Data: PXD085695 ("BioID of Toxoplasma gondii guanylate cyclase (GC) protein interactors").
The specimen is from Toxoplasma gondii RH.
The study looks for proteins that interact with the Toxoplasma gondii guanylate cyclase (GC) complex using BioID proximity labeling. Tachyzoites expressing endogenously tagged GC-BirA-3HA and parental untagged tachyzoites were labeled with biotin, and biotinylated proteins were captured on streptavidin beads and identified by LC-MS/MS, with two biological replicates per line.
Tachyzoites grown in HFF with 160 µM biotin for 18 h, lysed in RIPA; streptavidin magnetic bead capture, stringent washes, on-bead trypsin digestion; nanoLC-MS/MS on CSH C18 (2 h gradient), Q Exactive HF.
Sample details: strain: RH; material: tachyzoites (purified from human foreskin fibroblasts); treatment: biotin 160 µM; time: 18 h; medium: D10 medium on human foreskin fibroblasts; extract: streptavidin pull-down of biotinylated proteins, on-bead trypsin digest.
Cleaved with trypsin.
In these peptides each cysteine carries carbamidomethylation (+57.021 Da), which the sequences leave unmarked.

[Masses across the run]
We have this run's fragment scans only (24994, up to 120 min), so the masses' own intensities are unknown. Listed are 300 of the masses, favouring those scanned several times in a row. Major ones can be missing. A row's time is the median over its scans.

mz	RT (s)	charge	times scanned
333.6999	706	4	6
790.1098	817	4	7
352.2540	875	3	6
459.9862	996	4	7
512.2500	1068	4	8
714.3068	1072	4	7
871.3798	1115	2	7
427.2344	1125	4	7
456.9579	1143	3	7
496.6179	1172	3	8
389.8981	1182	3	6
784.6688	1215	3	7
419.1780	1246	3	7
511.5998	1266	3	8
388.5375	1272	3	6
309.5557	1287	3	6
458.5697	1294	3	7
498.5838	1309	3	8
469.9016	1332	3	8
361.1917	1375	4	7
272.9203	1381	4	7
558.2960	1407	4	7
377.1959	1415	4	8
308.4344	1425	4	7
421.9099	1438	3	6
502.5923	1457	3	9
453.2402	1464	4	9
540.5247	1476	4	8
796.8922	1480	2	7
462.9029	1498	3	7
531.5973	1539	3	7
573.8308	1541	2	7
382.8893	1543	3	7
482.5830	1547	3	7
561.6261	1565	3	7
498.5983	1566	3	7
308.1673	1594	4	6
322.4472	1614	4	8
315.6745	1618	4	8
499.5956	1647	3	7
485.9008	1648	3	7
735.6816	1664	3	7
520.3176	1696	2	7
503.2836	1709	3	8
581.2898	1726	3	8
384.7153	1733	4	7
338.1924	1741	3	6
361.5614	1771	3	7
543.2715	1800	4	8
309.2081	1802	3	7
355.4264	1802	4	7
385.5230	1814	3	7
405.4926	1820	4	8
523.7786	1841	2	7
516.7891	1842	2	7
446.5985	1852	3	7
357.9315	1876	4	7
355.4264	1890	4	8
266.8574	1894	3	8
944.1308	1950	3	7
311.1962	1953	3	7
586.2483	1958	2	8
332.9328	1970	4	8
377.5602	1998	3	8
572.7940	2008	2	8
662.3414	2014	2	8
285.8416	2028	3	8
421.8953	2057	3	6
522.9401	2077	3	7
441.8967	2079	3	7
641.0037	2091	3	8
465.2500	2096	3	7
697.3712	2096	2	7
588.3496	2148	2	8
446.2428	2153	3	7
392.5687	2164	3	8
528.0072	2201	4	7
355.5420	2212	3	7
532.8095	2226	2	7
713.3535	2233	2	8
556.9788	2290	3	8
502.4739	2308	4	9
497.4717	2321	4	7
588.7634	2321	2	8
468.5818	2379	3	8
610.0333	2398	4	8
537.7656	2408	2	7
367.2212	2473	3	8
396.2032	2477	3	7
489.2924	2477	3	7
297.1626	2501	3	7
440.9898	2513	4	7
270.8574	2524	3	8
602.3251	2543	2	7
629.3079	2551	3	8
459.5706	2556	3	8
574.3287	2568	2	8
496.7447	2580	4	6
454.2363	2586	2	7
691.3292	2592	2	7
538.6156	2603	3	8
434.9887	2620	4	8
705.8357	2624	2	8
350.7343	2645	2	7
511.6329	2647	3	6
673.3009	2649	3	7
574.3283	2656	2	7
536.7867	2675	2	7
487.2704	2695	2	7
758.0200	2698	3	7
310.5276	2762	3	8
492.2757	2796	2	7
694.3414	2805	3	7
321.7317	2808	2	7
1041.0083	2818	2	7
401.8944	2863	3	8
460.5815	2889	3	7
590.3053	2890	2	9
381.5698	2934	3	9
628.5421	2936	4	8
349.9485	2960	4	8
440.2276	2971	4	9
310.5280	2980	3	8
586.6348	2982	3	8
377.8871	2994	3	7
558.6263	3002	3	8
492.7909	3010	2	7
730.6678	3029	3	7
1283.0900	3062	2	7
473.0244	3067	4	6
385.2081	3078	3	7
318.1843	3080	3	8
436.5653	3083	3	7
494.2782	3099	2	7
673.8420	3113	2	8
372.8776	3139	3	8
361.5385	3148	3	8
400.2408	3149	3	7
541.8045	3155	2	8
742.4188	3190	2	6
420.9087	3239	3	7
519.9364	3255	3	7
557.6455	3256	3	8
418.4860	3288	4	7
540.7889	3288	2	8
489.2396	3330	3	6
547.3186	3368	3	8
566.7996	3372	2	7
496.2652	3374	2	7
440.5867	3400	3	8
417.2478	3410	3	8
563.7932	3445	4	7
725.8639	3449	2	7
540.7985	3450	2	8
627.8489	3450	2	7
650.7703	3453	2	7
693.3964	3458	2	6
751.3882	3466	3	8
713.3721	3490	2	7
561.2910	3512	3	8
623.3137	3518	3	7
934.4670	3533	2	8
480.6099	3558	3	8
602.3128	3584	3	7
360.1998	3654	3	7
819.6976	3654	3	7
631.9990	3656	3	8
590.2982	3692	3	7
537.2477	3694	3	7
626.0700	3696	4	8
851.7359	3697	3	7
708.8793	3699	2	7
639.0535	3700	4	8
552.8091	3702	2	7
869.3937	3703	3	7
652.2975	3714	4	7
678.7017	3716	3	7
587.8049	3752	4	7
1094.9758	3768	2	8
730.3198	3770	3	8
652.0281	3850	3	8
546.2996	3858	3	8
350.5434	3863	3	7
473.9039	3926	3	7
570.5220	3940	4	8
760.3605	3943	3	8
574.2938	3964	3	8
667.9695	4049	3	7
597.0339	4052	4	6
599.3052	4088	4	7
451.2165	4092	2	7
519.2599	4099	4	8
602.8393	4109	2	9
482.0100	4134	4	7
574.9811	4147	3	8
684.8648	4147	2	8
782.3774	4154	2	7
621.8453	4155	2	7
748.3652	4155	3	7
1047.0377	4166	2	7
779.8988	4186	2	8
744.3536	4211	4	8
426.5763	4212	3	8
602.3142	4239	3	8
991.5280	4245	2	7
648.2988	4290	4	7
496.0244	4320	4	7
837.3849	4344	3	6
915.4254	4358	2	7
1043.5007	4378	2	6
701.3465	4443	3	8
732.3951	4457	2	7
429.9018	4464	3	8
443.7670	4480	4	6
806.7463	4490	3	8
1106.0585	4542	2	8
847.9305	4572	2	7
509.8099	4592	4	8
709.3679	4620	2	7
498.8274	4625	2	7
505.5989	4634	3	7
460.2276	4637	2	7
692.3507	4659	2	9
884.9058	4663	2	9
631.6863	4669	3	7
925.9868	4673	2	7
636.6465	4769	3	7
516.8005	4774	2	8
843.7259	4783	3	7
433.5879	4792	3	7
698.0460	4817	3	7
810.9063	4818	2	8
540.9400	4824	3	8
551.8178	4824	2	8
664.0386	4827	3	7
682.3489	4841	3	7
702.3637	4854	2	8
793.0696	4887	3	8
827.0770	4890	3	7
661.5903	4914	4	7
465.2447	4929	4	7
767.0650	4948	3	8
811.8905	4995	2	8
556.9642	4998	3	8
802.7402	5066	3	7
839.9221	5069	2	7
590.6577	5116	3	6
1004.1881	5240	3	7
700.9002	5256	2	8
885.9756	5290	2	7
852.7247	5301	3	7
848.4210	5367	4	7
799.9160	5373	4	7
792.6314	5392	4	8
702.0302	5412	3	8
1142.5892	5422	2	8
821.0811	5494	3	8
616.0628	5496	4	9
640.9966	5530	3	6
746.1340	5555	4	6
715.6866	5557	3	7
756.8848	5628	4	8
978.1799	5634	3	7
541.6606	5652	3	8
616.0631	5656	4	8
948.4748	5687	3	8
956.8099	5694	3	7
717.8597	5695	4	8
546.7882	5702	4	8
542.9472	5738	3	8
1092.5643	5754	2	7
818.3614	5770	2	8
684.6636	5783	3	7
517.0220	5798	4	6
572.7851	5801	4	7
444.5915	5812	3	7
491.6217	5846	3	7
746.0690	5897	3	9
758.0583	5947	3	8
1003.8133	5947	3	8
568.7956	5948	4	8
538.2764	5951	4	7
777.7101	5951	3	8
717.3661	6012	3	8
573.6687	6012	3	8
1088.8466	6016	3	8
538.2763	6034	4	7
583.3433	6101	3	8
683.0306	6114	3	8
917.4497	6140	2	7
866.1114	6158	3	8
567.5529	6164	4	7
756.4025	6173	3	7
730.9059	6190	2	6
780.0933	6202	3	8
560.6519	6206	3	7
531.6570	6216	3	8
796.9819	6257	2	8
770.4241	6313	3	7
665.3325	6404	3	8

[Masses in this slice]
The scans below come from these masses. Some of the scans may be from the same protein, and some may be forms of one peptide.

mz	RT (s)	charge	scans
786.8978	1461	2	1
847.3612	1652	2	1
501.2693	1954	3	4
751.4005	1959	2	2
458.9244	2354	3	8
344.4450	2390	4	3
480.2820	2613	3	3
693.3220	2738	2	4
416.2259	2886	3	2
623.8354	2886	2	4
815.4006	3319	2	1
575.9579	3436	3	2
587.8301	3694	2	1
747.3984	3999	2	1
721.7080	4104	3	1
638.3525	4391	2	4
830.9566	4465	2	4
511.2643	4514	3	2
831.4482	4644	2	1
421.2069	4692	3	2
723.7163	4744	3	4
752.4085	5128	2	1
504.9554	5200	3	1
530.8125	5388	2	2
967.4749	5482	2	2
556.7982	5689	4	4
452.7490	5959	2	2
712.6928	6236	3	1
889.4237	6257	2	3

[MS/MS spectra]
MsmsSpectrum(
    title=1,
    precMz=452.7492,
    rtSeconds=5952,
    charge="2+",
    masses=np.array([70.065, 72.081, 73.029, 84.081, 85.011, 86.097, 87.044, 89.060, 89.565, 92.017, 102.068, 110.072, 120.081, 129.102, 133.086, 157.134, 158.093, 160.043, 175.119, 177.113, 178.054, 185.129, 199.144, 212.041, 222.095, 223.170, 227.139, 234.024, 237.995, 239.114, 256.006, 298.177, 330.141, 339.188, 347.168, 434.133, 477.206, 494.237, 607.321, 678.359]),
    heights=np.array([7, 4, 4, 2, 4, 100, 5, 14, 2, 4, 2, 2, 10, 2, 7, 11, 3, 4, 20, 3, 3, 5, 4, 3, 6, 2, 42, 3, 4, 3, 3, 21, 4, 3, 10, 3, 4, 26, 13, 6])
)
Matched peaks:
- 86.097: immonium L/I
- 120.081: immonium F
- 157.134: internal LA-CO
- 158.093: y1-NH3
- 175.119: y1
- 185.129: internal LA
- 199.144: a2
- 227.139: b2
- 298.177: b3
- 330.141: y3-NH3
- 347.168: y3
- 477.206: y4-NH3
- 494.237: y4
- 607.321: y5
- 678.359: y6
Candidate: [+42.0106]-ALAIFGDR, probability 0.99

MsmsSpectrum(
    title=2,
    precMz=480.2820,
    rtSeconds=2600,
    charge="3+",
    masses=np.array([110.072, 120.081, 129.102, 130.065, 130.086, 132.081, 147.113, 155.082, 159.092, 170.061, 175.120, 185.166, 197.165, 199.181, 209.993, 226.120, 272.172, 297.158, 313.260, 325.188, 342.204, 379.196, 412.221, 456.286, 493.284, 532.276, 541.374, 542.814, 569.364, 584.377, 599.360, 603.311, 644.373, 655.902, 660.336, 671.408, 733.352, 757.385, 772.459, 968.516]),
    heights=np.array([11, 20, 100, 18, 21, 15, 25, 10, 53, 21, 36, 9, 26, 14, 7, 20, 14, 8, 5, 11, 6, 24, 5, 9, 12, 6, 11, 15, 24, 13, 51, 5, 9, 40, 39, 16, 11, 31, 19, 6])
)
Matched peaks:
- 129.102: y1-H2O
- 130.086: y1-NH3
- 147.113: y1
- 226.120: internal PGA
- 297.158: internal PGAA
- 342.204: internal EVL
- 379.196: y8++
- 456.286: b4
- 532.276: y5
- 541.374: a5
- 569.364: b5
- 603.311: y6
- 660.336: y7
- 757.385: y8
Candidate: KVEVLLPGAAQGEK, probability 0.99

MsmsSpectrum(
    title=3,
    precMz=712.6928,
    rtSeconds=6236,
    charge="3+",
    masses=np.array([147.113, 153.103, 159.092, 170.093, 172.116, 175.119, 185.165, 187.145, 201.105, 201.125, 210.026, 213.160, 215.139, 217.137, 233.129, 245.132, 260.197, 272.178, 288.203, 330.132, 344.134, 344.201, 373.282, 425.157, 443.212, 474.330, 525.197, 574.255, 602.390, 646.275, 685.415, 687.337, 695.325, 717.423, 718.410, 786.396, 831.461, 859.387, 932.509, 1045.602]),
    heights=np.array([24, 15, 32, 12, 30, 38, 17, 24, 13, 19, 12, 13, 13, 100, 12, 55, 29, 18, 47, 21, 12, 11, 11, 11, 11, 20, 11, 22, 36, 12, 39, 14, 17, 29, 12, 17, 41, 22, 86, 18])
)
Matched peaks:
- 147.113: y1
- 185.165: internal LV-CO
- 187.145: y3++
- 213.160: internal LV
- 215.139: internal TI
- 217.137: a2
- 245.132: b2
- 260.197: y2
- 330.132: internal VDD
- 344.201: b3
- 373.282: y3
- 443.212: internal LVDD
- 474.330: y4
- 574.255: b5
- 602.390: y6
- 687.337: b6
- 717.423: y7
- 831.461: y8
- 859.387: b8
- 932.509: y9
- 1045.602: y10
Candidate: MLVDDIGDMTITNDGATILK, probability 0.99

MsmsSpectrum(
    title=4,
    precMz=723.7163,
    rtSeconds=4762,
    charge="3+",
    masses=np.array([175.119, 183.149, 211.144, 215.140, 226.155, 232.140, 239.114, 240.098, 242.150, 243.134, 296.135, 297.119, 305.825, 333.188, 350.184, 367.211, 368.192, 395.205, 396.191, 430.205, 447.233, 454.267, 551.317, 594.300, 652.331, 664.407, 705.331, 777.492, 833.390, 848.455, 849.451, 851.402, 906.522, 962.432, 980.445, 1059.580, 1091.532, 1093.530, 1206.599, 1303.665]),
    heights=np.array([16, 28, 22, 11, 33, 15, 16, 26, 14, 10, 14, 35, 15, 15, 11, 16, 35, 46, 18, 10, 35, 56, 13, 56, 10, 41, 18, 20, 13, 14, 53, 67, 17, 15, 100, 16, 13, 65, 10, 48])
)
Matched peaks:
- 175.119: y1
- 183.149: internal PL-CO
- 211.144: internal PL
- 215.140: internal LE-CO
- 226.155: internal PK
- 232.140: y2
- 239.114: b2-H2O
- 240.098: b2-NH3
- 243.134: internal LE
- 296.135: b3-H2O
- 297.119: b3-NH3
- 333.188: y3
- 395.205: b4-H2O
- 396.191: b4-NH3
- 430.205: y4-NH3
- 447.233: y4
- 454.267: internal PKLD
- 551.317: internal PKLDP
- 594.300: y5
- 652.331: y11++
- 664.407: internal PKLDPL
- 705.331: y6-NH3
- 833.390: y7-H2O
- 849.451: b8-NH3
- 851.402: y7
- 962.432: y8-H2O
- 980.445: y8
- 1059.580: b10-NH3
- 1093.530: y9
- 1303.665: y11
Candidate: QQGVPKLDPLLEEQFNTGR, probability 0.99

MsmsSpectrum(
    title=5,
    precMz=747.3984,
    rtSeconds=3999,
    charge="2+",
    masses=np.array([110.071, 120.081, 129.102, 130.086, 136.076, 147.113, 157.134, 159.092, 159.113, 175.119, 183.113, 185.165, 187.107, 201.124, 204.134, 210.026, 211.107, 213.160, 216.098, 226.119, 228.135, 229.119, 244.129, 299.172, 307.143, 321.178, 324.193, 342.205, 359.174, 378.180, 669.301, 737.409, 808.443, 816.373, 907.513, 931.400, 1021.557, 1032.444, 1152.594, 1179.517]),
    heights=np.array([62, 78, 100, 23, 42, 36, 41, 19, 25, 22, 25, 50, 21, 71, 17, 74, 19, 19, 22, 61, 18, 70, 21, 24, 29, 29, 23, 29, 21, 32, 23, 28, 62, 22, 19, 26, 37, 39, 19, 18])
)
Matched peaks:
- 129.102: y1-H2O
- 130.086: y1-NH3
- 147.113: y1
- 201.124: a2
- 211.107: b2-H2O
- 229.119: b2
- 321.178: y3
- 324.193: b3-H2O
- 342.205: b3
- 359.174: internal LMN
- 737.409: y7
- 808.443: y8
- 907.513: y9
- 1021.557: y10
- 1152.594: y11
Candidate: EVLMNVATTTISSK, probability 0.99
Likely interfering peptide: VSGAFTDFYQACK [z=2] - b2 187.107, b3 244.129, y2 307.143, y3 378.180, y5 669.301, y6 816.373, y7 931.400, y8 1032.444, y9 1179.517

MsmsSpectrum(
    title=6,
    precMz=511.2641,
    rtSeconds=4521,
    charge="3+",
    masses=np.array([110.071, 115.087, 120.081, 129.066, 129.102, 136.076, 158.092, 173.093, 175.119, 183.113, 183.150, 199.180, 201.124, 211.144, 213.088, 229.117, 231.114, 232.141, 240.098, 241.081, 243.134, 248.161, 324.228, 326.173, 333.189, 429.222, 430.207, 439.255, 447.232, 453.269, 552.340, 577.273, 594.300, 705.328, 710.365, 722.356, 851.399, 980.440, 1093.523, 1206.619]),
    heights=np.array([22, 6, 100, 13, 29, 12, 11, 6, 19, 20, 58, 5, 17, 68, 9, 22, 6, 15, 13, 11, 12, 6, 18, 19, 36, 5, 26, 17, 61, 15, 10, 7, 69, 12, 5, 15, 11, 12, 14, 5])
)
Compared with scan 4, this peptide measures about 637.36 Da lighter. The peaks in common include that scan's y1, y2, y3, y4, y5, y7, y8 and y9.
Matched peaks:
- 120.081: immonium F
- 158.092: y1-NH3
- 175.119: y1
- 183.150: internal PL-CO
- 201.124: a2
- 211.144: internal PL
- 213.088: internal DP
- 229.117: b2
- 232.141: y2
- 243.134: internal LE
- 324.228: internal PLL
- 326.173: b3
- 333.189: y3
- 429.222: y4-H2O
- 430.207: y4-NH3
- 439.255: b4
- 447.232: y4
- 453.269: internal PLLE
- 552.340: b5
- 577.273: y5-NH3
- 594.300: y5
- 705.328: y6-NH3
- 722.356: y6
- 851.399: y7
- 980.440: y8
- 1093.523: y9
- 1206.619: y10
Candidate: LDPLLEEQFNTGR, probability 0.99

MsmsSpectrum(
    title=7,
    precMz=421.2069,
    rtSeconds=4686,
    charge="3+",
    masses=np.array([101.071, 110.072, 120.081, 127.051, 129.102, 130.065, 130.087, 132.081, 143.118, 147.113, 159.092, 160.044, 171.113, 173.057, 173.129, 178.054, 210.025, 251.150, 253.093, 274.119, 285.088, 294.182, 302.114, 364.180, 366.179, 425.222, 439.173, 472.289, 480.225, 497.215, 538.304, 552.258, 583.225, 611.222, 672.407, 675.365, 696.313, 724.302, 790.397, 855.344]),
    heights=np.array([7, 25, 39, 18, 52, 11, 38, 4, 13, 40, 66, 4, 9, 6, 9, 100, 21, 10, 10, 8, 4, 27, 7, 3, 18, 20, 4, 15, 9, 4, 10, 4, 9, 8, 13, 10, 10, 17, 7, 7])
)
Matched peaks:
- 110.072: immonium H
- 120.081: immonium F
- 129.102: y1-H2O
- 130.087: y1-NH3
- 143.118: a2
- 147.113: y1
- 159.092: immonium W
- 171.113: b2
- 173.057: internal GD
- 251.150: internal HL
- 253.093: internal DH
- 274.119: internal DW-CO
- 294.182: y2
- 302.114: internal DW
- 366.179: internal DHL
- 425.222: y3
- 439.173: internal WDH
- 480.225: y7-NH3++
- 497.215: internal DHLM
- 538.304: y4
- 552.258: internal WDHL
- 675.365: y5
- 696.313: a6
- 724.302: b6
- 790.397: y6
Candidate: IGDWDHLMFK, probability 0.99

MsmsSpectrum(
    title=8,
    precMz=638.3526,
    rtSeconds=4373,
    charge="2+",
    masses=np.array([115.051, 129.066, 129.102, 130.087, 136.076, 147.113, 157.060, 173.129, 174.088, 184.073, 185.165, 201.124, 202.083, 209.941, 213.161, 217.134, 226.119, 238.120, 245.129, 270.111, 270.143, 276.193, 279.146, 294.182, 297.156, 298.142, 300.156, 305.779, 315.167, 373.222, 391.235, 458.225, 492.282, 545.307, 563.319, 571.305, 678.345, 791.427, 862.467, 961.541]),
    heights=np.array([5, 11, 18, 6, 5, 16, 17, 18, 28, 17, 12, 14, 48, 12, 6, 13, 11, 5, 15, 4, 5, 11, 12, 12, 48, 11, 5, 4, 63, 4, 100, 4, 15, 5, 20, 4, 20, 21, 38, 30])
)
Matched peaks:
- 129.102: y1-H2O
- 130.087: y1-NH3
- 147.113: y1
- 173.129: internal SI-CO
- 174.088: a2
- 184.073: b2-H2O
- 185.165: internal IV-CO
- 201.124: internal SI
- 202.083: b2
- 213.161: internal IV
- 217.134: internal PF-CO
- 245.129: internal PF
- 270.143: internal ATP
- 294.182: y2
- 297.156: b3-H2O
- 298.142: b3-NH3
- 300.156: internal AID
- 315.167: b3
- 373.222: y3-H2O
- 391.235: y3
- 492.282: y4
- 545.307: y5-H2O
- 563.319: y5
- 678.345: y6
- 791.427: y7
- 862.467: y8
- 961.541: y9
Candidate: NSIVAIDATPFK, probability 0.99

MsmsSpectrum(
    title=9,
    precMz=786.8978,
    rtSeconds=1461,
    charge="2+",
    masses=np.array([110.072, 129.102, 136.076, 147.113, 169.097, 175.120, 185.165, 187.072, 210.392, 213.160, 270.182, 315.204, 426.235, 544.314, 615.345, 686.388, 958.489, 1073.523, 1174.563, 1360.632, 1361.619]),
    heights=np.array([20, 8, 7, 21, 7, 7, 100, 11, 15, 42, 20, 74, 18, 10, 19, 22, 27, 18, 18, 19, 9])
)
Matched peaks:
- 129.102: y1-H2O
- 147.113: y1
- 169.097: internal PA
- 185.165: a2
- 187.072: internal GE
- 213.160: b2
- 270.182: b3
- 315.204: y3
- 426.235: y4-NH3
- 544.314: y5
- 615.345: y6
- 686.388: y7
- 958.489: y10
- 1073.523: y11
- 1174.563: y12
- 1360.632: y14
Candidate: LVGETDGNTAATQPAK, probability 0.99

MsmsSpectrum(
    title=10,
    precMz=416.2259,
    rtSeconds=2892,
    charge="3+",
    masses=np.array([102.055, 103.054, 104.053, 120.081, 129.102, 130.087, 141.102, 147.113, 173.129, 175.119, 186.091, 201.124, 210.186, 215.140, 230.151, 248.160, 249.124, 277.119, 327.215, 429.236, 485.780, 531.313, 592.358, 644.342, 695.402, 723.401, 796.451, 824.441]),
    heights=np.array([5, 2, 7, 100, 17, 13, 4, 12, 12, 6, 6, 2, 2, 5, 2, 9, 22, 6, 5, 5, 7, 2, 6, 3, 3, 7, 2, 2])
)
Matched peaks:
- 102.055: immonium E
- 104.053: immonium M
- 120.081: immonium F
- 129.102: y1-H2O
- 130.087: y1-NH3
- 147.113: y1
- 230.151: y2-H2O
- 248.160: y2
- 249.124: a2
- 277.119: b2
- 327.215: internal LGR
- 429.236: y8++
- 485.780: y9++
- 644.342: y6
Candidate: FELGRPPAMTK, probability 0.99

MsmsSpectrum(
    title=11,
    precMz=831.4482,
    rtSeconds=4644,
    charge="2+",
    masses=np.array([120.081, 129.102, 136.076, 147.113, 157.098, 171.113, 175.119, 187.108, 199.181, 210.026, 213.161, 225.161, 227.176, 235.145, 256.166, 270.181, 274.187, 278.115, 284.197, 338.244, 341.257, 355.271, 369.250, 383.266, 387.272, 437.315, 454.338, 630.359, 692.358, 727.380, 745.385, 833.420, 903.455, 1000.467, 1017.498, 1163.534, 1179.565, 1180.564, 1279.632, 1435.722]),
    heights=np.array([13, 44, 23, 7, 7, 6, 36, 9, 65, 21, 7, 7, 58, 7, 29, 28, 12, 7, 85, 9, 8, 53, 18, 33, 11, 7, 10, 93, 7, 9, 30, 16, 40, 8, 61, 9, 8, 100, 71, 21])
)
Matched peaks:
- 129.102: internal GV-CO
- 136.076: immonium Y
- 157.098: internal GV
- 171.113: internal LG
- 175.119: y1
- 199.181: a2
- 213.161: internal LV
- 227.176: b2
- 256.166: internal GVV
- 270.181: internal LGV
- 274.187: y2
- 278.115: internal YN
- 284.197: b3
- 355.271: a4
- 369.250: internal LGVV
- 383.266: b4
- 387.272: y3
- 630.359: y5
- 727.380: y6-H2O
- 745.385: y6
- 903.455: y8
- 1000.467: y9-NH3
- 1017.498: y9
- 1163.534: y10-NH3
- 1180.564: y10
- 1279.632: y11
- 1435.722: y13
Candidate: LLGVVYNASN[+0.9840]NELVR, probability 0.98

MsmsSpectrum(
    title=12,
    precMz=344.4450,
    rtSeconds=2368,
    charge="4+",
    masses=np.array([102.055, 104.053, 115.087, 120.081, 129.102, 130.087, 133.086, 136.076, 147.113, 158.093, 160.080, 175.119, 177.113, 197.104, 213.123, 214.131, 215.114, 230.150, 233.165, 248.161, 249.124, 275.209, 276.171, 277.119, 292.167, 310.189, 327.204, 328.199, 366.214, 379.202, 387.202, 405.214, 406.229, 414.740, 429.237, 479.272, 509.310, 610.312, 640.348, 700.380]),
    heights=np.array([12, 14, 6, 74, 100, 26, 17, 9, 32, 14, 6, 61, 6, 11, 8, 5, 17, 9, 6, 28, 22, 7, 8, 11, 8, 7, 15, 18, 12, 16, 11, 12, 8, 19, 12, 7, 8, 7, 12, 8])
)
Relative to scan 10, the neutral mass is about 128.10 Da heavier. The peaks in common include that scan's y1, y2 and y8++. Shifted by that mass: scan 10's b2 to 405.214 (b3 here).
Matched peaks:
- 102.055: immonium E
- 104.053: immonium M
- 120.081: immonium F
- 129.102: y1-H2O
- 130.087: y1-NH3
- 147.113: y1
- 214.131: internal GR
- 230.150: y2-H2O
- 248.161: y2
- 249.124: internal FE-CO
- 276.171: b2
- 277.119: internal FE
- 366.214: b6++
- 379.202: y3
- 387.202: b3-H2O
- 405.214: b3
- 406.229: b7-NH3++
- 414.740: b7++
- 429.237: y8++
Candidate: KFELGRPPAMTK, probability 0.99

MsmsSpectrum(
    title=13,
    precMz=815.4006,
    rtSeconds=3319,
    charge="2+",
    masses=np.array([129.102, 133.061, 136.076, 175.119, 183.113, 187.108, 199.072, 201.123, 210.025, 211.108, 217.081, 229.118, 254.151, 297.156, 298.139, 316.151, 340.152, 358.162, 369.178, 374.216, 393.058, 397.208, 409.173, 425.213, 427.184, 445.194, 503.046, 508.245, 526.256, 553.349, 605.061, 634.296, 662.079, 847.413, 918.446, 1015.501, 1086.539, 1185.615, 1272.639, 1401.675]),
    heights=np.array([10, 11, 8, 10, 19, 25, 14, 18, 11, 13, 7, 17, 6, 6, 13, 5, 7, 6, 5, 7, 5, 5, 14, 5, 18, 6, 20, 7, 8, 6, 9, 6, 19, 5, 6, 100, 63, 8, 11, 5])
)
Matched peaks:
- 175.119: y1
- 187.108: internal SV
- 199.072: internal ES-H2O
- 201.123: a2
- 211.108: b2-H2O
- 217.081: internal ES
- 229.118: b2
- 298.139: internal VES-H2O
- 316.151: internal VES
- 340.152: b3-H2O
- 358.162: b3
- 374.216: y3
- 427.184: b4-H2O
- 445.194: b4
- 526.256: b5-H2O
- 634.296: y5
- 847.413: y7
- 918.446: y8
- 1015.501: y9
- 1086.539: y10
- 1185.615: y11
- 1272.639: y12
- 1401.675: y13
Candidate: EVESVAPANVMEQAR, probability 0.99

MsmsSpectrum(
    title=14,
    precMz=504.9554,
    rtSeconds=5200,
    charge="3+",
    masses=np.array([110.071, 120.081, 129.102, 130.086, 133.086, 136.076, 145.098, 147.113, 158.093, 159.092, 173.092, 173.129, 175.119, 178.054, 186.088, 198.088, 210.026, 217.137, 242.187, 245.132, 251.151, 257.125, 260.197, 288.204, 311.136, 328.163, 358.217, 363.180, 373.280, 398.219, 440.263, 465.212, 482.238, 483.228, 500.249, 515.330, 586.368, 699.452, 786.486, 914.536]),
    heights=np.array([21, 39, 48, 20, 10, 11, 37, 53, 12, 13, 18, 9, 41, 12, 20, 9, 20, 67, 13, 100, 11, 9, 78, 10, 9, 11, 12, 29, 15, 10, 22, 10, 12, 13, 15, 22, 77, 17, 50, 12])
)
Matched peaks:
- 145.098: a2
- 158.093: y1-NH3
- 173.092: b2
- 175.119: y1
- 257.125: internal ANA
- 288.204: y2
- 328.163: internal ANAA
- 482.238: b6-H2O
- 500.249: b6
- 515.330: y4
- 586.368: y5
- 699.452: y6
- 786.486: y7
- 914.536: y8
Candidate: TANAAAVQSIANILR, probability 0.99

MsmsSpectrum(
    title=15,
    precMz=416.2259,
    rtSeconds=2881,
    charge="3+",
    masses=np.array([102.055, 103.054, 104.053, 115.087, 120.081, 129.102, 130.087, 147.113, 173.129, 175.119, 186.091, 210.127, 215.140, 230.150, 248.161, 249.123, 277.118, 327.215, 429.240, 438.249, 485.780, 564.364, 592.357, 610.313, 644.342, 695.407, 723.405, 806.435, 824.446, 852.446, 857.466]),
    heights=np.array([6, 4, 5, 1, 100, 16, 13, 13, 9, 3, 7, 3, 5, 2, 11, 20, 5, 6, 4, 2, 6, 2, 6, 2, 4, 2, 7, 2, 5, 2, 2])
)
Same precursor as scan 10 and at about the same time. Recurring here: that scan's b2, y1, y2, y6, y8++ and y9++.
Matched peaks:
- 102.055: immonium E
- 104.053: immonium M
- 120.081: immonium F
- 129.102: y1-H2O
- 130.087: y1-NH3
- 147.113: y1
- 230.150: y2-H2O
- 248.161: y2
- 249.123: a2
- 277.118: b2
- 327.215: internal LGR
- 429.240: y8++
- 485.780: y9++
- 644.342: y6
- 857.466: y8
Candidate: FELGRPPAMTK, probability 0.99

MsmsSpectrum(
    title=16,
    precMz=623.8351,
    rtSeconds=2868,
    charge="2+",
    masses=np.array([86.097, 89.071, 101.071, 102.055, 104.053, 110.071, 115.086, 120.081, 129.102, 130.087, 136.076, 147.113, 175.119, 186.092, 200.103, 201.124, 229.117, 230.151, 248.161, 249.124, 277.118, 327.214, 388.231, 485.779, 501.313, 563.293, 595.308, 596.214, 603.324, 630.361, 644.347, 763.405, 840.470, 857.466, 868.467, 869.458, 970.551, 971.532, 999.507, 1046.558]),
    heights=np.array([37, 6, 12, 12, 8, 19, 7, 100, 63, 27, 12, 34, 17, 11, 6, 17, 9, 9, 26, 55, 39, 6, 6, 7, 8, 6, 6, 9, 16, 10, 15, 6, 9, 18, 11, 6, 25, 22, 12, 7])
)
The same neutral mass as scan 10, in a different charge state and at about the same time. The peaks in common include that scan's b2, y1, y2, y6 and y9++.
Matched peaks:
- 86.097: immonium L/I
- 102.055: immonium E
- 104.053: immonium M
- 120.081: immonium F
- 129.102: y1-H2O
- 130.087: y1-NH3
- 147.113: y1
- 230.151: y2-H2O
- 248.161: y2
- 249.124: a2
- 277.118: b2
- 327.214: internal LGR
- 485.779: y9++
- 603.324: b5
- 644.347: y6
- 840.470: a8
- 857.466: y8
- 868.467: b8
- 970.551: y9
- 999.507: b9
Candidate: FELGRPPAMTK, probability 0.99

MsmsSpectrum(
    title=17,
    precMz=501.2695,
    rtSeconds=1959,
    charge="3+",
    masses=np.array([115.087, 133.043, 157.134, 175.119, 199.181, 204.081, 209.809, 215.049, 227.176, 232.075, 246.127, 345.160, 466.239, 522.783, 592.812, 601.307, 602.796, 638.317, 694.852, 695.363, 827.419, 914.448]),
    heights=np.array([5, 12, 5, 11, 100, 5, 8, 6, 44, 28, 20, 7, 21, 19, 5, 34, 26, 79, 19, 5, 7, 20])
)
Matched peaks:
- 133.043: immonium C(cam)
- 175.119: y1
- 199.181: a2
- 204.081: internal AC-CO
- 227.176: b2
- 232.075: internal AC
- 345.160: internal LAC
- 466.239: y9++
- 522.783: y10++
- 601.307: y6
- 602.796: y11++
- 638.317: y12++
- 694.852: y13++
- 827.419: y8-NH3
- 914.448: y9-NH3
Candidate: LLACISSRPGQSGR, probability 0.99

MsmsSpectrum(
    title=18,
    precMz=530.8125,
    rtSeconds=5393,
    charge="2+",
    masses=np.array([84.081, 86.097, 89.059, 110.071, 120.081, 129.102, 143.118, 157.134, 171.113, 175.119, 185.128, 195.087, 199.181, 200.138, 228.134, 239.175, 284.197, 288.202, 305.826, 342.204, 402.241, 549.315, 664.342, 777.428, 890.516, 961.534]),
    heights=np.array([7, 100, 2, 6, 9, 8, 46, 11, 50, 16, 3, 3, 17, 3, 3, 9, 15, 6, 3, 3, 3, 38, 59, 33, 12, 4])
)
Matched peaks:
- 86.097: immonium L/I
- 120.081: immonium F
- 143.118: a2
- 157.134: internal AL-CO
- 171.113: b2
- 175.119: y1
- 185.128: internal AL
- 200.138: internal NL-CO
- 228.134: internal NL
- 284.197: b3
- 288.202: y2
- 342.204: internal LLD
- 402.241: y3
- 549.315: y4
- 664.342: y5
- 777.428: y6
- 890.516: y7
Candidate: VALLDFNLR, probability 0.99

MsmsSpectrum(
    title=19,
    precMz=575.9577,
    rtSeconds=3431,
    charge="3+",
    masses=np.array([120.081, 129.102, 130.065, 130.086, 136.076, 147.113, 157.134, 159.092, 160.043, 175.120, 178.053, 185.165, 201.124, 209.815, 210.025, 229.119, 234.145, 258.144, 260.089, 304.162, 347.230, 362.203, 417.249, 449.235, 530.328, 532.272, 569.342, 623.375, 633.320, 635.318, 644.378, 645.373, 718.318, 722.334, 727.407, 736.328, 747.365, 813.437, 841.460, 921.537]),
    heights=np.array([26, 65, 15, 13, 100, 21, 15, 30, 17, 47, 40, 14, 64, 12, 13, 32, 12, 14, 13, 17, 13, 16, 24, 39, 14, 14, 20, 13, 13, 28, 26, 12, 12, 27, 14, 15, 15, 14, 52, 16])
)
Matched peaks:
- 129.102: y1-H2O
- 130.086: y1-NH3
- 136.076: immonium Y
- 147.113: y1
- 157.134: a2
- 159.092: immonium W
- 258.144: y2-NH3
- 362.203: y3
- 449.235: y4
- 569.342: b5
- 635.318: y5
- 722.334: y6
- 727.407: b7
- 841.460: b8
Candidate: ALRLDTGNYSWSSQK, probability 0.99

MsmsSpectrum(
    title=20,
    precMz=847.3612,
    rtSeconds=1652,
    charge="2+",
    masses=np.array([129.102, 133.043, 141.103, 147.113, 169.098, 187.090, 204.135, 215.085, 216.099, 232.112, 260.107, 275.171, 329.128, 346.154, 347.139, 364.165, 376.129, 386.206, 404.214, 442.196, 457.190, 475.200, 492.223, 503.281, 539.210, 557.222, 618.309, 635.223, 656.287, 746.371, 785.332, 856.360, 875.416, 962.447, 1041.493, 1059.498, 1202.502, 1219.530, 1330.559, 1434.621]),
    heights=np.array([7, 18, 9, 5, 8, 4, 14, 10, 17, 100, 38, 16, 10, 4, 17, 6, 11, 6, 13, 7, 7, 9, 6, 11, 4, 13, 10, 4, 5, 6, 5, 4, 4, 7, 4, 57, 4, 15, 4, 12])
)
Matched peaks:
- 129.102: y1-H2O
- 133.043: a1
- 147.113: y1
- 204.135: y2
- 216.099: internal SQ
- 232.112: a2
- 260.107: b2
- 275.171: y3
- 329.128: b3-H2O
- 347.139: b3
- 376.129: internal SQC
- 386.206: y4-H2O
- 404.214: y4
- 442.196: internal PSEQ
- 457.190: b4-H2O
- 475.200: b4
- 503.281: y5
- 557.222: internal PSEQD
- 618.309: y6
- 635.223: b5
- 656.287: internal PSEQDV
- 746.371: y7
- 875.416: y8
- 962.447: y9
- 1041.493: y10-H2O
- 1059.498: y10
- 1202.502: y11-NH3
- 1219.530: y11
- 1330.559: y12-NH3
- 1434.621: y13
Candidate: CVSQCPSEQDVEAGK, probability 0.99

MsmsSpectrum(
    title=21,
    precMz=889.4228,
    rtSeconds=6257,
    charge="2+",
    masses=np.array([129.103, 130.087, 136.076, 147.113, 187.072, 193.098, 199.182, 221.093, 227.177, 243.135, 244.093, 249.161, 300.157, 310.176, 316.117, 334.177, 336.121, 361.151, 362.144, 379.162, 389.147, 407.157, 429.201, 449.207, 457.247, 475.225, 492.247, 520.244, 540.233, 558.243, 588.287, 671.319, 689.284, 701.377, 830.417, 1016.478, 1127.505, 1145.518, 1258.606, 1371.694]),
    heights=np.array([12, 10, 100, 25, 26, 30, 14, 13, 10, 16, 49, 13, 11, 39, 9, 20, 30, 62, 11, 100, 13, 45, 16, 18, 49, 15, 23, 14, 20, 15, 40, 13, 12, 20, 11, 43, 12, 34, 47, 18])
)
Matched peaks:
- 129.103: y1-H2O
- 130.087: y1-NH3
- 136.076: immonium Y
- 147.113: y1
- 187.072: b2
- 193.098: internal GY-CO
- 199.182: internal IL-CO
- 221.093: internal GY
- 227.177: internal IL
- 243.135: internal LE
- 244.093: b3
- 300.157: internal LEG
- 310.176: y2
- 316.117: internal EGE
- 334.177: internal GYI
- 336.121: internal DGY
- 379.162: a4
- 389.147: b4-H2O
- 407.157: b4
- 429.201: internal LEGE
- 449.207: internal DGYI
- 457.247: y3
- 492.247: a5
- 520.244: b5
- 588.287: y4
- 701.377: y5
- 830.417: y6
- 1016.478: y8
- 1127.505: y9-H2O
- 1145.518: y9
- 1258.606: y10
- 1371.694: y11
Candidate: ADGYILEGEELMFYK, probability 0.99

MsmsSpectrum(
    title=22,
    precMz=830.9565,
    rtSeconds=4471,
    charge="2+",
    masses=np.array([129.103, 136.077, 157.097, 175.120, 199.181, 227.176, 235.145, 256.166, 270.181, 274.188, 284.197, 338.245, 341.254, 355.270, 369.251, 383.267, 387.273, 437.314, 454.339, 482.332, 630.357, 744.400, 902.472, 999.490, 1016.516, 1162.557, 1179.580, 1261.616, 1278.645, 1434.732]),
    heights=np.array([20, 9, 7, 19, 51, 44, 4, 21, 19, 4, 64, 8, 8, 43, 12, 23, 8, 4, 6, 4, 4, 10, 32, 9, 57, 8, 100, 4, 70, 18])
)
Compared with scan 11, the neutral mass is about 0.98 Da lighter. Recurring here: scan 11's b2, b3, b4, y1, y2, y3 and y5. Moved by the same mass: scan 11's y6 to 744.400, y8 to 902.472, y9 to 1016.516, y10 to 1179.580, y11 to 1278.645.
Matched peaks:
- 129.103: internal GV-CO
- 136.077: immonium Y
- 157.097: internal GV
- 175.120: y1
- 199.181: a2
- 227.176: b2
- 256.166: internal GVV
- 270.181: internal LGV
- 274.188: y2
- 284.197: b3
- 355.270: a4
- 369.251: internal LGVV
- 383.267: b4
- 387.273: y3
- 454.339: a5
- 482.332: b5
- 630.357: y5
- 744.400: y6
- 902.472: y8
- 999.490: y9-NH3
- 1016.516: y9
- 1162.557: y10-NH3
- 1179.580: y10
- 1261.616: y11-NH3
- 1278.645: y11
- 1434.732: y13
Candidate: LLGVVYNASNNELVR, probability 0.99

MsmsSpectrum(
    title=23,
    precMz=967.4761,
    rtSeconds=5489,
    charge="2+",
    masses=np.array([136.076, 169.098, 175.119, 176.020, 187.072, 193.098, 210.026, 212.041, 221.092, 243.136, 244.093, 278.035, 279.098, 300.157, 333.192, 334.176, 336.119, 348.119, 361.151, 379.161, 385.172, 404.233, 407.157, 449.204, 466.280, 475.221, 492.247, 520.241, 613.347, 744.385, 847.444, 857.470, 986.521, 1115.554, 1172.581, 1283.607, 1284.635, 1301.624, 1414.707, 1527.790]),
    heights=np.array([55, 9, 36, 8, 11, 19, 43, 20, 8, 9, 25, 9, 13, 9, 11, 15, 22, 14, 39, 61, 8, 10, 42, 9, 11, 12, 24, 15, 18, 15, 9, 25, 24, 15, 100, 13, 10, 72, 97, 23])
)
Against scan 21, this peptide measures about 156.11 Da heavier. Recurring here: that scan's b2, b3, b4 and b5. Moved by the same mass: scan 21's y2 to 466.280 (y3 here), y3 to 613.347 (y4 here), y4 to 744.385 (y5 here), y5 to 857.470 (y6 here), y6 to 986.521 (y7 here).
Matched peaks:
- 136.076: immonium Y
- 175.119: y1
- 187.072: b2
- 193.098: internal GY-CO
- 221.092: internal GY
- 243.136: internal LE
- 244.093: b3
- 300.157: internal LEG
- 334.176: internal GYI
- 336.119: internal DGY
- 379.161: a4
- 407.157: b4
- 449.204: internal DGYI
- 466.280: y3
- 492.247: a5
- 520.241: b5
- 613.347: y4
- 744.385: y5
- 857.470: y6
- 986.521: y7
- 1115.554: y8
- 1172.581: y9
- 1283.607: y10-H2O
- 1301.624: y10
- 1414.707: y11
- 1527.790: y12
Candidate: ADGYILEGEELMFYKR, probability 0.99

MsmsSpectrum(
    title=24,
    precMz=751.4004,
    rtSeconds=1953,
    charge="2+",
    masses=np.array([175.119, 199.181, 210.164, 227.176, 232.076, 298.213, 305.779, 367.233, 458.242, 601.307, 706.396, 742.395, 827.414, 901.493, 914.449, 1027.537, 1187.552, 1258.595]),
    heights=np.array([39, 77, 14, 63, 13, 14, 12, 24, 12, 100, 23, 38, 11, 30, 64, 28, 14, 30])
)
The same neutral mass as scan 17, at another charge and at about the same time. Shared peaks include that scan's b2, y1 and y6.
Matched peaks:
- 175.119: y1
- 199.181: a2
- 227.176: b2
- 232.076: internal AC
- 298.213: b3
- 458.242: b4
- 601.307: y6
- 742.395: precursor-H2O++
- 827.414: y8-NH3
- 901.493: b8
- 914.449: y9-NH3
- 1027.537: y10-NH3
- 1187.552: y11-NH3
- 1258.595: y12-NH3
Candidate: LLACISSRPGQSGR, probability 0.90

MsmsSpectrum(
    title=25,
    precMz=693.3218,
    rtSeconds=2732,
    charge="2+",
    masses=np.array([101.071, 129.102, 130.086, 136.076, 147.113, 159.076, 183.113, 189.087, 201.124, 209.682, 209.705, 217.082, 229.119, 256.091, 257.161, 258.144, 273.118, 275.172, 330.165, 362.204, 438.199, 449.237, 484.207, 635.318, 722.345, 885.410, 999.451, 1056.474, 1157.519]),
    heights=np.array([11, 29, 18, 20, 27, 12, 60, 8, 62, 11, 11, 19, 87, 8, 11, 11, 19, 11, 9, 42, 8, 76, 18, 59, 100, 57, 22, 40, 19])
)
Against scan 19, this peptide measures about 340.22 Da lighter. Shared peaks include scan 19's y1, y3, y4, y5 and y6. Shifted by that mass: that scan's b5 to 229.119 (b2 here).
Matched peaks:
- 101.071: immonium Q
- 129.102: y1-H2O
- 130.086: y1-NH3
- 136.076: immonium Y
- 147.113: y1
- 159.076: internal TG
- 189.087: internal DT-CO
- 201.124: a2
- 217.082: internal DT
- 229.119: b2
- 257.161: y2-H2O
- 258.144: y2-NH3
- 273.118: internal TGN
- 275.172: y2
- 330.165: b3
- 362.204: y3
- 449.237: y4
- 484.207: b5-NH3
- 635.318: y5
- 722.345: y6
- 885.410: y7
- 999.451: y8
- 1056.474: y9
- 1157.519: y10
Candidate: LDTGNYSWSSQK, probability 0.99

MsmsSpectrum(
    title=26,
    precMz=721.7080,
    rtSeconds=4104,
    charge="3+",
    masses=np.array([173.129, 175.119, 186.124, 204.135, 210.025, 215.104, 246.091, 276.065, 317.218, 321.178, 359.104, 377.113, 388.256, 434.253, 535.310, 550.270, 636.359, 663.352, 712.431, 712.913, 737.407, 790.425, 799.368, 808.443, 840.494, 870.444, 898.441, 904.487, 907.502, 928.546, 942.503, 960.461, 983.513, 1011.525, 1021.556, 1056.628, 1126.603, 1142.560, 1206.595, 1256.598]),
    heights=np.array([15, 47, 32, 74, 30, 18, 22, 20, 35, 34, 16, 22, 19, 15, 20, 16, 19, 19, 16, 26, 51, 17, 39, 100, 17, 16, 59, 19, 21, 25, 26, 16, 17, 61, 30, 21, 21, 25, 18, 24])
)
Compared with scan 5, the neutral mass is about 669.32 Da heavier. Recurring here: scan 5's y3, y7, y8 and y10. Moved by the same mass: scan 5's b2 to 898.441 (b8 here), b3 to 1011.525 (b9 here).
Matched peaks:
- 215.104: b2
- 246.091: internal MN
- 321.178: y3
- 535.310: y5
- 636.359: y6
- 737.407: y7
- 790.425: y8-H2O
- 799.368: b7
- 808.443: y8
- 870.444: a8
- 898.441: b8
- 1011.525: b9
- 1021.556: y10
- 1142.560: b10
- 1256.598: b11
Candidate: VDANNREVLMNVATTTISSK, probability 0.99

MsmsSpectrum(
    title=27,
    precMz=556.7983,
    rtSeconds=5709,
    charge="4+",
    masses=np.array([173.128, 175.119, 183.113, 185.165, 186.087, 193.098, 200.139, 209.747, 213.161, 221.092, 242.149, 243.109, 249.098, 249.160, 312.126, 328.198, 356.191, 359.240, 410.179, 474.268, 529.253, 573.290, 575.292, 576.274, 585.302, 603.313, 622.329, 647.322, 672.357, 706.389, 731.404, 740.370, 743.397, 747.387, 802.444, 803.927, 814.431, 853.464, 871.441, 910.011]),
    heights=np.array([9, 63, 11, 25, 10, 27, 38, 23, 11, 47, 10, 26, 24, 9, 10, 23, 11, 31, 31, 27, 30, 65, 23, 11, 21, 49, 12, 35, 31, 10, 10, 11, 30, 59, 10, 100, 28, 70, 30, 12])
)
Matched peaks:
- 175.119: y1
- 185.165: internal LV-CO
- 186.087: internal AN
- 193.098: a2
- 213.161: internal LV
- 221.092: b2
- 243.109: internal GAN
- 356.191: internal GANL
- 647.322: y10++
- 731.404: b7
- 747.387: y12++
- 803.927: y13++
- 853.464: y14++
- 871.441: y7
- 910.011: y15++
Candidate: YGANLVLSIHERPTGFFFR, probability 0.90

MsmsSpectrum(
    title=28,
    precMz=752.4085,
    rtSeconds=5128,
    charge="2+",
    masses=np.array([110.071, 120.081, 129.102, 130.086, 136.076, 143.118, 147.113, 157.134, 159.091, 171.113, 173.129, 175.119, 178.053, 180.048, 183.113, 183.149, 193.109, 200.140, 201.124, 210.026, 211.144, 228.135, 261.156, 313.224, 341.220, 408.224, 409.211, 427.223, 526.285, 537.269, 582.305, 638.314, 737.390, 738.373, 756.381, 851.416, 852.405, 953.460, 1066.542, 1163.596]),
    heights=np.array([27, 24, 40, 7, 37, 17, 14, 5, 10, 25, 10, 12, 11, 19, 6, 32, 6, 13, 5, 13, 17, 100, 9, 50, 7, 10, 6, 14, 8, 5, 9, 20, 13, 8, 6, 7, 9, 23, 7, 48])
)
Matched peaks:
- 120.081: immonium F
- 129.102: y1-H2O
- 130.086: y1-NH3
- 143.118: a2
- 147.113: y1
- 171.113: b2
- 173.129: internal VT-CO
- 183.113: internal VT-H2O
- 183.149: internal LP-CO
- 200.140: a3
- 201.124: internal VT
- 211.144: internal LP
- 228.135: b3
- 261.156: y2
- 313.224: a4
- 341.220: b4
- 408.224: y3
- 526.285: internal PLTDV
- 537.269: y4
- 582.305: y10++
- 638.314: y5
- 737.390: y6
- 852.405: y7
- 953.460: y8
- 1066.542: y9
- 1163.596: y10
Candidate: IGGLPLTDVTEFNK, probability 0.99

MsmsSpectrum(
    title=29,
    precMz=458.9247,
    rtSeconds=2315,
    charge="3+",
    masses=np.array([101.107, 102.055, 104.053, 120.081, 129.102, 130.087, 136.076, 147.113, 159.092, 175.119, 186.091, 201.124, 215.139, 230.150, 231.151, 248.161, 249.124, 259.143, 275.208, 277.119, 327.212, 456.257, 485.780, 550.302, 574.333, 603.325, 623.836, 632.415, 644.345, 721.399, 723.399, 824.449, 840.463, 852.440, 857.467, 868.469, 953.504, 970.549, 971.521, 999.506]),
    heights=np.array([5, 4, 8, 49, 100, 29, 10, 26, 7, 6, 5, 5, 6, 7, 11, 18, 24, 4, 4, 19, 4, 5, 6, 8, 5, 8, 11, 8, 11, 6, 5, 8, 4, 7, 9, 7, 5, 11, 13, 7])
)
Compared with scan 10, the neutral mass is about 128.10 Da heavier. Shared peaks include scan 10's y1, y2, y6 and y9++.
Matched peaks:
- 101.107: a1
- 102.055: immonium E
- 104.053: immonium M
- 120.081: immonium F
- 129.102: y1-H2O
- 130.087: y1-NH3
- 147.113: y1
- 230.150: y2-H2O
- 248.161: y2
- 249.124: internal FE-CO
- 259.143: b2-NH3
- 277.119: internal FE
- 327.212: internal LGR
- 456.257: internal ELGR
- 485.780: y9++
- 550.302: y10++
- 623.836: y11++
- 644.345: y6
- 857.467: y8
- 970.549: y9
Candidate: KFELGRPPAMTK, probability 0.99

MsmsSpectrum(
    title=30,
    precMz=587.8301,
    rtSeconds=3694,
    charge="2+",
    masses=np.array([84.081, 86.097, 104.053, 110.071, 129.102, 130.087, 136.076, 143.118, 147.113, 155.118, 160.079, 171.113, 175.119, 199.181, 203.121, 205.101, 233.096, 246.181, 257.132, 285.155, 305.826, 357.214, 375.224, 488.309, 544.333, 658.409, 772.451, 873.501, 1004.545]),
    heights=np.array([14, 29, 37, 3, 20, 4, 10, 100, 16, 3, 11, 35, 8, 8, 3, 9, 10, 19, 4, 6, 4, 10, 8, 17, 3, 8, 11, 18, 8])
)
Matched peaks:
- 84.081: immonium K-NH3
- 86.097: immonium L/I
- 104.053: immonium M
- 129.102: y1-H2O
- 130.087: y1-NH3
- 143.118: a2
- 147.113: y1
- 171.113: b2
- 205.101: internal MT-CO
- 233.096: internal MT
- 246.181: y2
- 285.155: internal NGL
- 357.214: y3-H2O
- 375.224: y3
- 488.309: y4
- 658.409: y6
- 772.451: y7
- 873.501: y8
- 1004.545: y9
Candidate: AVMTNGLLEVK, probability 0.99

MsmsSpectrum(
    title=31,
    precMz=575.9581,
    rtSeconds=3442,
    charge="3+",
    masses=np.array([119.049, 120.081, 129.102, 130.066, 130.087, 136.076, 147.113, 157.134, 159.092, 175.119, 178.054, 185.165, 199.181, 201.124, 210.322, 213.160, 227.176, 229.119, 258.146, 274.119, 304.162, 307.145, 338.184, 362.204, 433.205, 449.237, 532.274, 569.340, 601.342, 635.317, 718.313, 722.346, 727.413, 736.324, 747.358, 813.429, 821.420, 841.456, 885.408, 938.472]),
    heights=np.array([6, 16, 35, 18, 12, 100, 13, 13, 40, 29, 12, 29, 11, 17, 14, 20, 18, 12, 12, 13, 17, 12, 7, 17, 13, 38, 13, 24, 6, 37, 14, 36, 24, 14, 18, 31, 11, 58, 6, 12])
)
The same precursor as scan 19 and at about the same time. Recurring here: that scan's b5, b7, b8, y1, y3, y4, y5 and y6.
Matched peaks:
- 129.102: y1-H2O
- 130.087: y1-NH3
- 136.076: immonium Y
- 147.113: y1
- 157.134: a2
- 159.092: immonium W
- 201.124: internal LD-CO
- 229.119: internal LD
- 258.146: y2-NH3
- 274.119: internal SW
- 362.204: y3
- 449.237: y4
- 569.340: b5
- 635.317: y5
- 722.346: y6
- 727.413: b7
- 841.456: b8
- 885.408: y7
Candidate: ALRLDTGNYSWSSQK, probability 0.99

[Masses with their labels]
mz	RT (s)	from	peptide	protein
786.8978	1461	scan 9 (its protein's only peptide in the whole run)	LVGETDGNTAATQPAK	mRNA (guanine-N(7))-methyltransferase (B9Q401) (rests on one peptide)
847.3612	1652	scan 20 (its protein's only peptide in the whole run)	CVSQCPSEQDVEAGK	Choline transporter-like protein (B9Q3S1) (rests on one peptide)
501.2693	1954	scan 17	LLACISSRPGQSGR	40S ribosomal protein S8 (B6KGK3)
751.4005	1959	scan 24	LLACISSRPGQSGR	40S ribosomal protein S8 (B6KGK3)
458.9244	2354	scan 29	KFELGRPPAMTK	40S ribosomal protein S8 (B6KGK3)
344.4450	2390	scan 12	KFELGRPPAMTK	40S ribosomal protein S8 (B6KGK3)
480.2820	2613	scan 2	KVEVLLPGAAQGEK	Heat shock protein (A0A125YY58)
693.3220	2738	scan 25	LDTGNYSWSSQK	40S ribosomal protein S8 (B6KGK3)
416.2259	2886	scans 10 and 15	FELGRPPAMTK	40S ribosomal protein S8 (B6KGK3)
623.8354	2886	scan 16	FELGRPPAMTK	40S ribosomal protein S8 (B6KGK3)
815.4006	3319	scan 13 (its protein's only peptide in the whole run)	EVESVAPANVMEQAR	Uncharacterized protein (B9QMJ6) (rests on one peptide)
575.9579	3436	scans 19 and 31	ALRLDTGNYSWSSQK	40S ribosomal protein S8 (B6KGK3)
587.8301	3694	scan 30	AVMTNGLLEVK	Heat shock protein (A0A125YY58)
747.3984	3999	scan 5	EVLMNVATTTISSK	T-complex protein 1 subunit alpha (B9PHJ9)
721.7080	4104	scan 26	VDANNREVLMNVATTTISSK	T-complex protein 1 subunit alpha (B9PHJ9)
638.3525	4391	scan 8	NSIVAIDATPFK	40S ribosomal protein S8 (B6KGK3)
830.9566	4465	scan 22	LLGVVYNASNNELVR	40S ribosomal protein S8 (B6KGK3)
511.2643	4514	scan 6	LDPLLEEQFNTGR	40S ribosomal protein S8 (B6KGK3)
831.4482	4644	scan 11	LLGVVYNASN[+0.9840]NELVR	40S ribosomal protein S8 (B6KGK3)
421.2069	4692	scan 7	IGDWDHLMFK	T-complex protein 1 subunit alpha (B9PHJ9)
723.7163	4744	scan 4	QQGVPKLDPLLEEQFNTGR	40S ribosomal protein S8 (B6KGK3)
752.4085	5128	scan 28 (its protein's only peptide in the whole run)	IGGLPLTDVTEFNK	Putative transmembrane protein (B9PWK6) (rests on one peptide)
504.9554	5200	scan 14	TANAAAVQSIANILR	T-complex protein 1 subunit alpha (B9PHJ9)
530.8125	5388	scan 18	VALLDFNLR	T-complex protein 1 subunit alpha (B9PHJ9)
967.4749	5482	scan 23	ADGYILEGEELMFYKR	40S ribosomal protein S8 (B6KGK3)
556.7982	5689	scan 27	YGANLVLSIHERPTGFFFR	Heat shock protein (A0A125YY58)
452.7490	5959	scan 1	[+42.0106]-ALAIFGDR	T-complex protein 1 subunit alpha (B9PHJ9)
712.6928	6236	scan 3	MLVDDIGDMTITNDGATILK	T-complex protein 1 subunit alpha (B9PHJ9)
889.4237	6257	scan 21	ADGYILEGEELMFYK	40S ribosomal protein S8 (B6KGK3)

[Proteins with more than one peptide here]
- Scans 1, 3, 5, 7, 14, 18 and 26: 7 peptides of T-complex protein 1 subunit alpha (BN1205_025520, B9PHJ9). These scans cover residues 2-9, 17-31, 42-61, 138-157, 232-240 and 354-363 of its 548 residues.
- Scans 2, 27 and 30: 3 peptides of Heat shock protein (BN1205_022700, A0A125YY58). These scans cover residues 114-132, 147-157 and 168-181 of its 185 residues.
- Scans 4, 6, 8, 10, 11, 12, 15, 16, 17, 19, 21, 22, 23, 24, 25, 29 and 31: 11 peptides of 40S ribosomal protein S8 (BN1205_006420, B6KGK3). These scans cover residues 26-37, 57-71, 78-92, 99-110 and 149-197 of its 205 residues.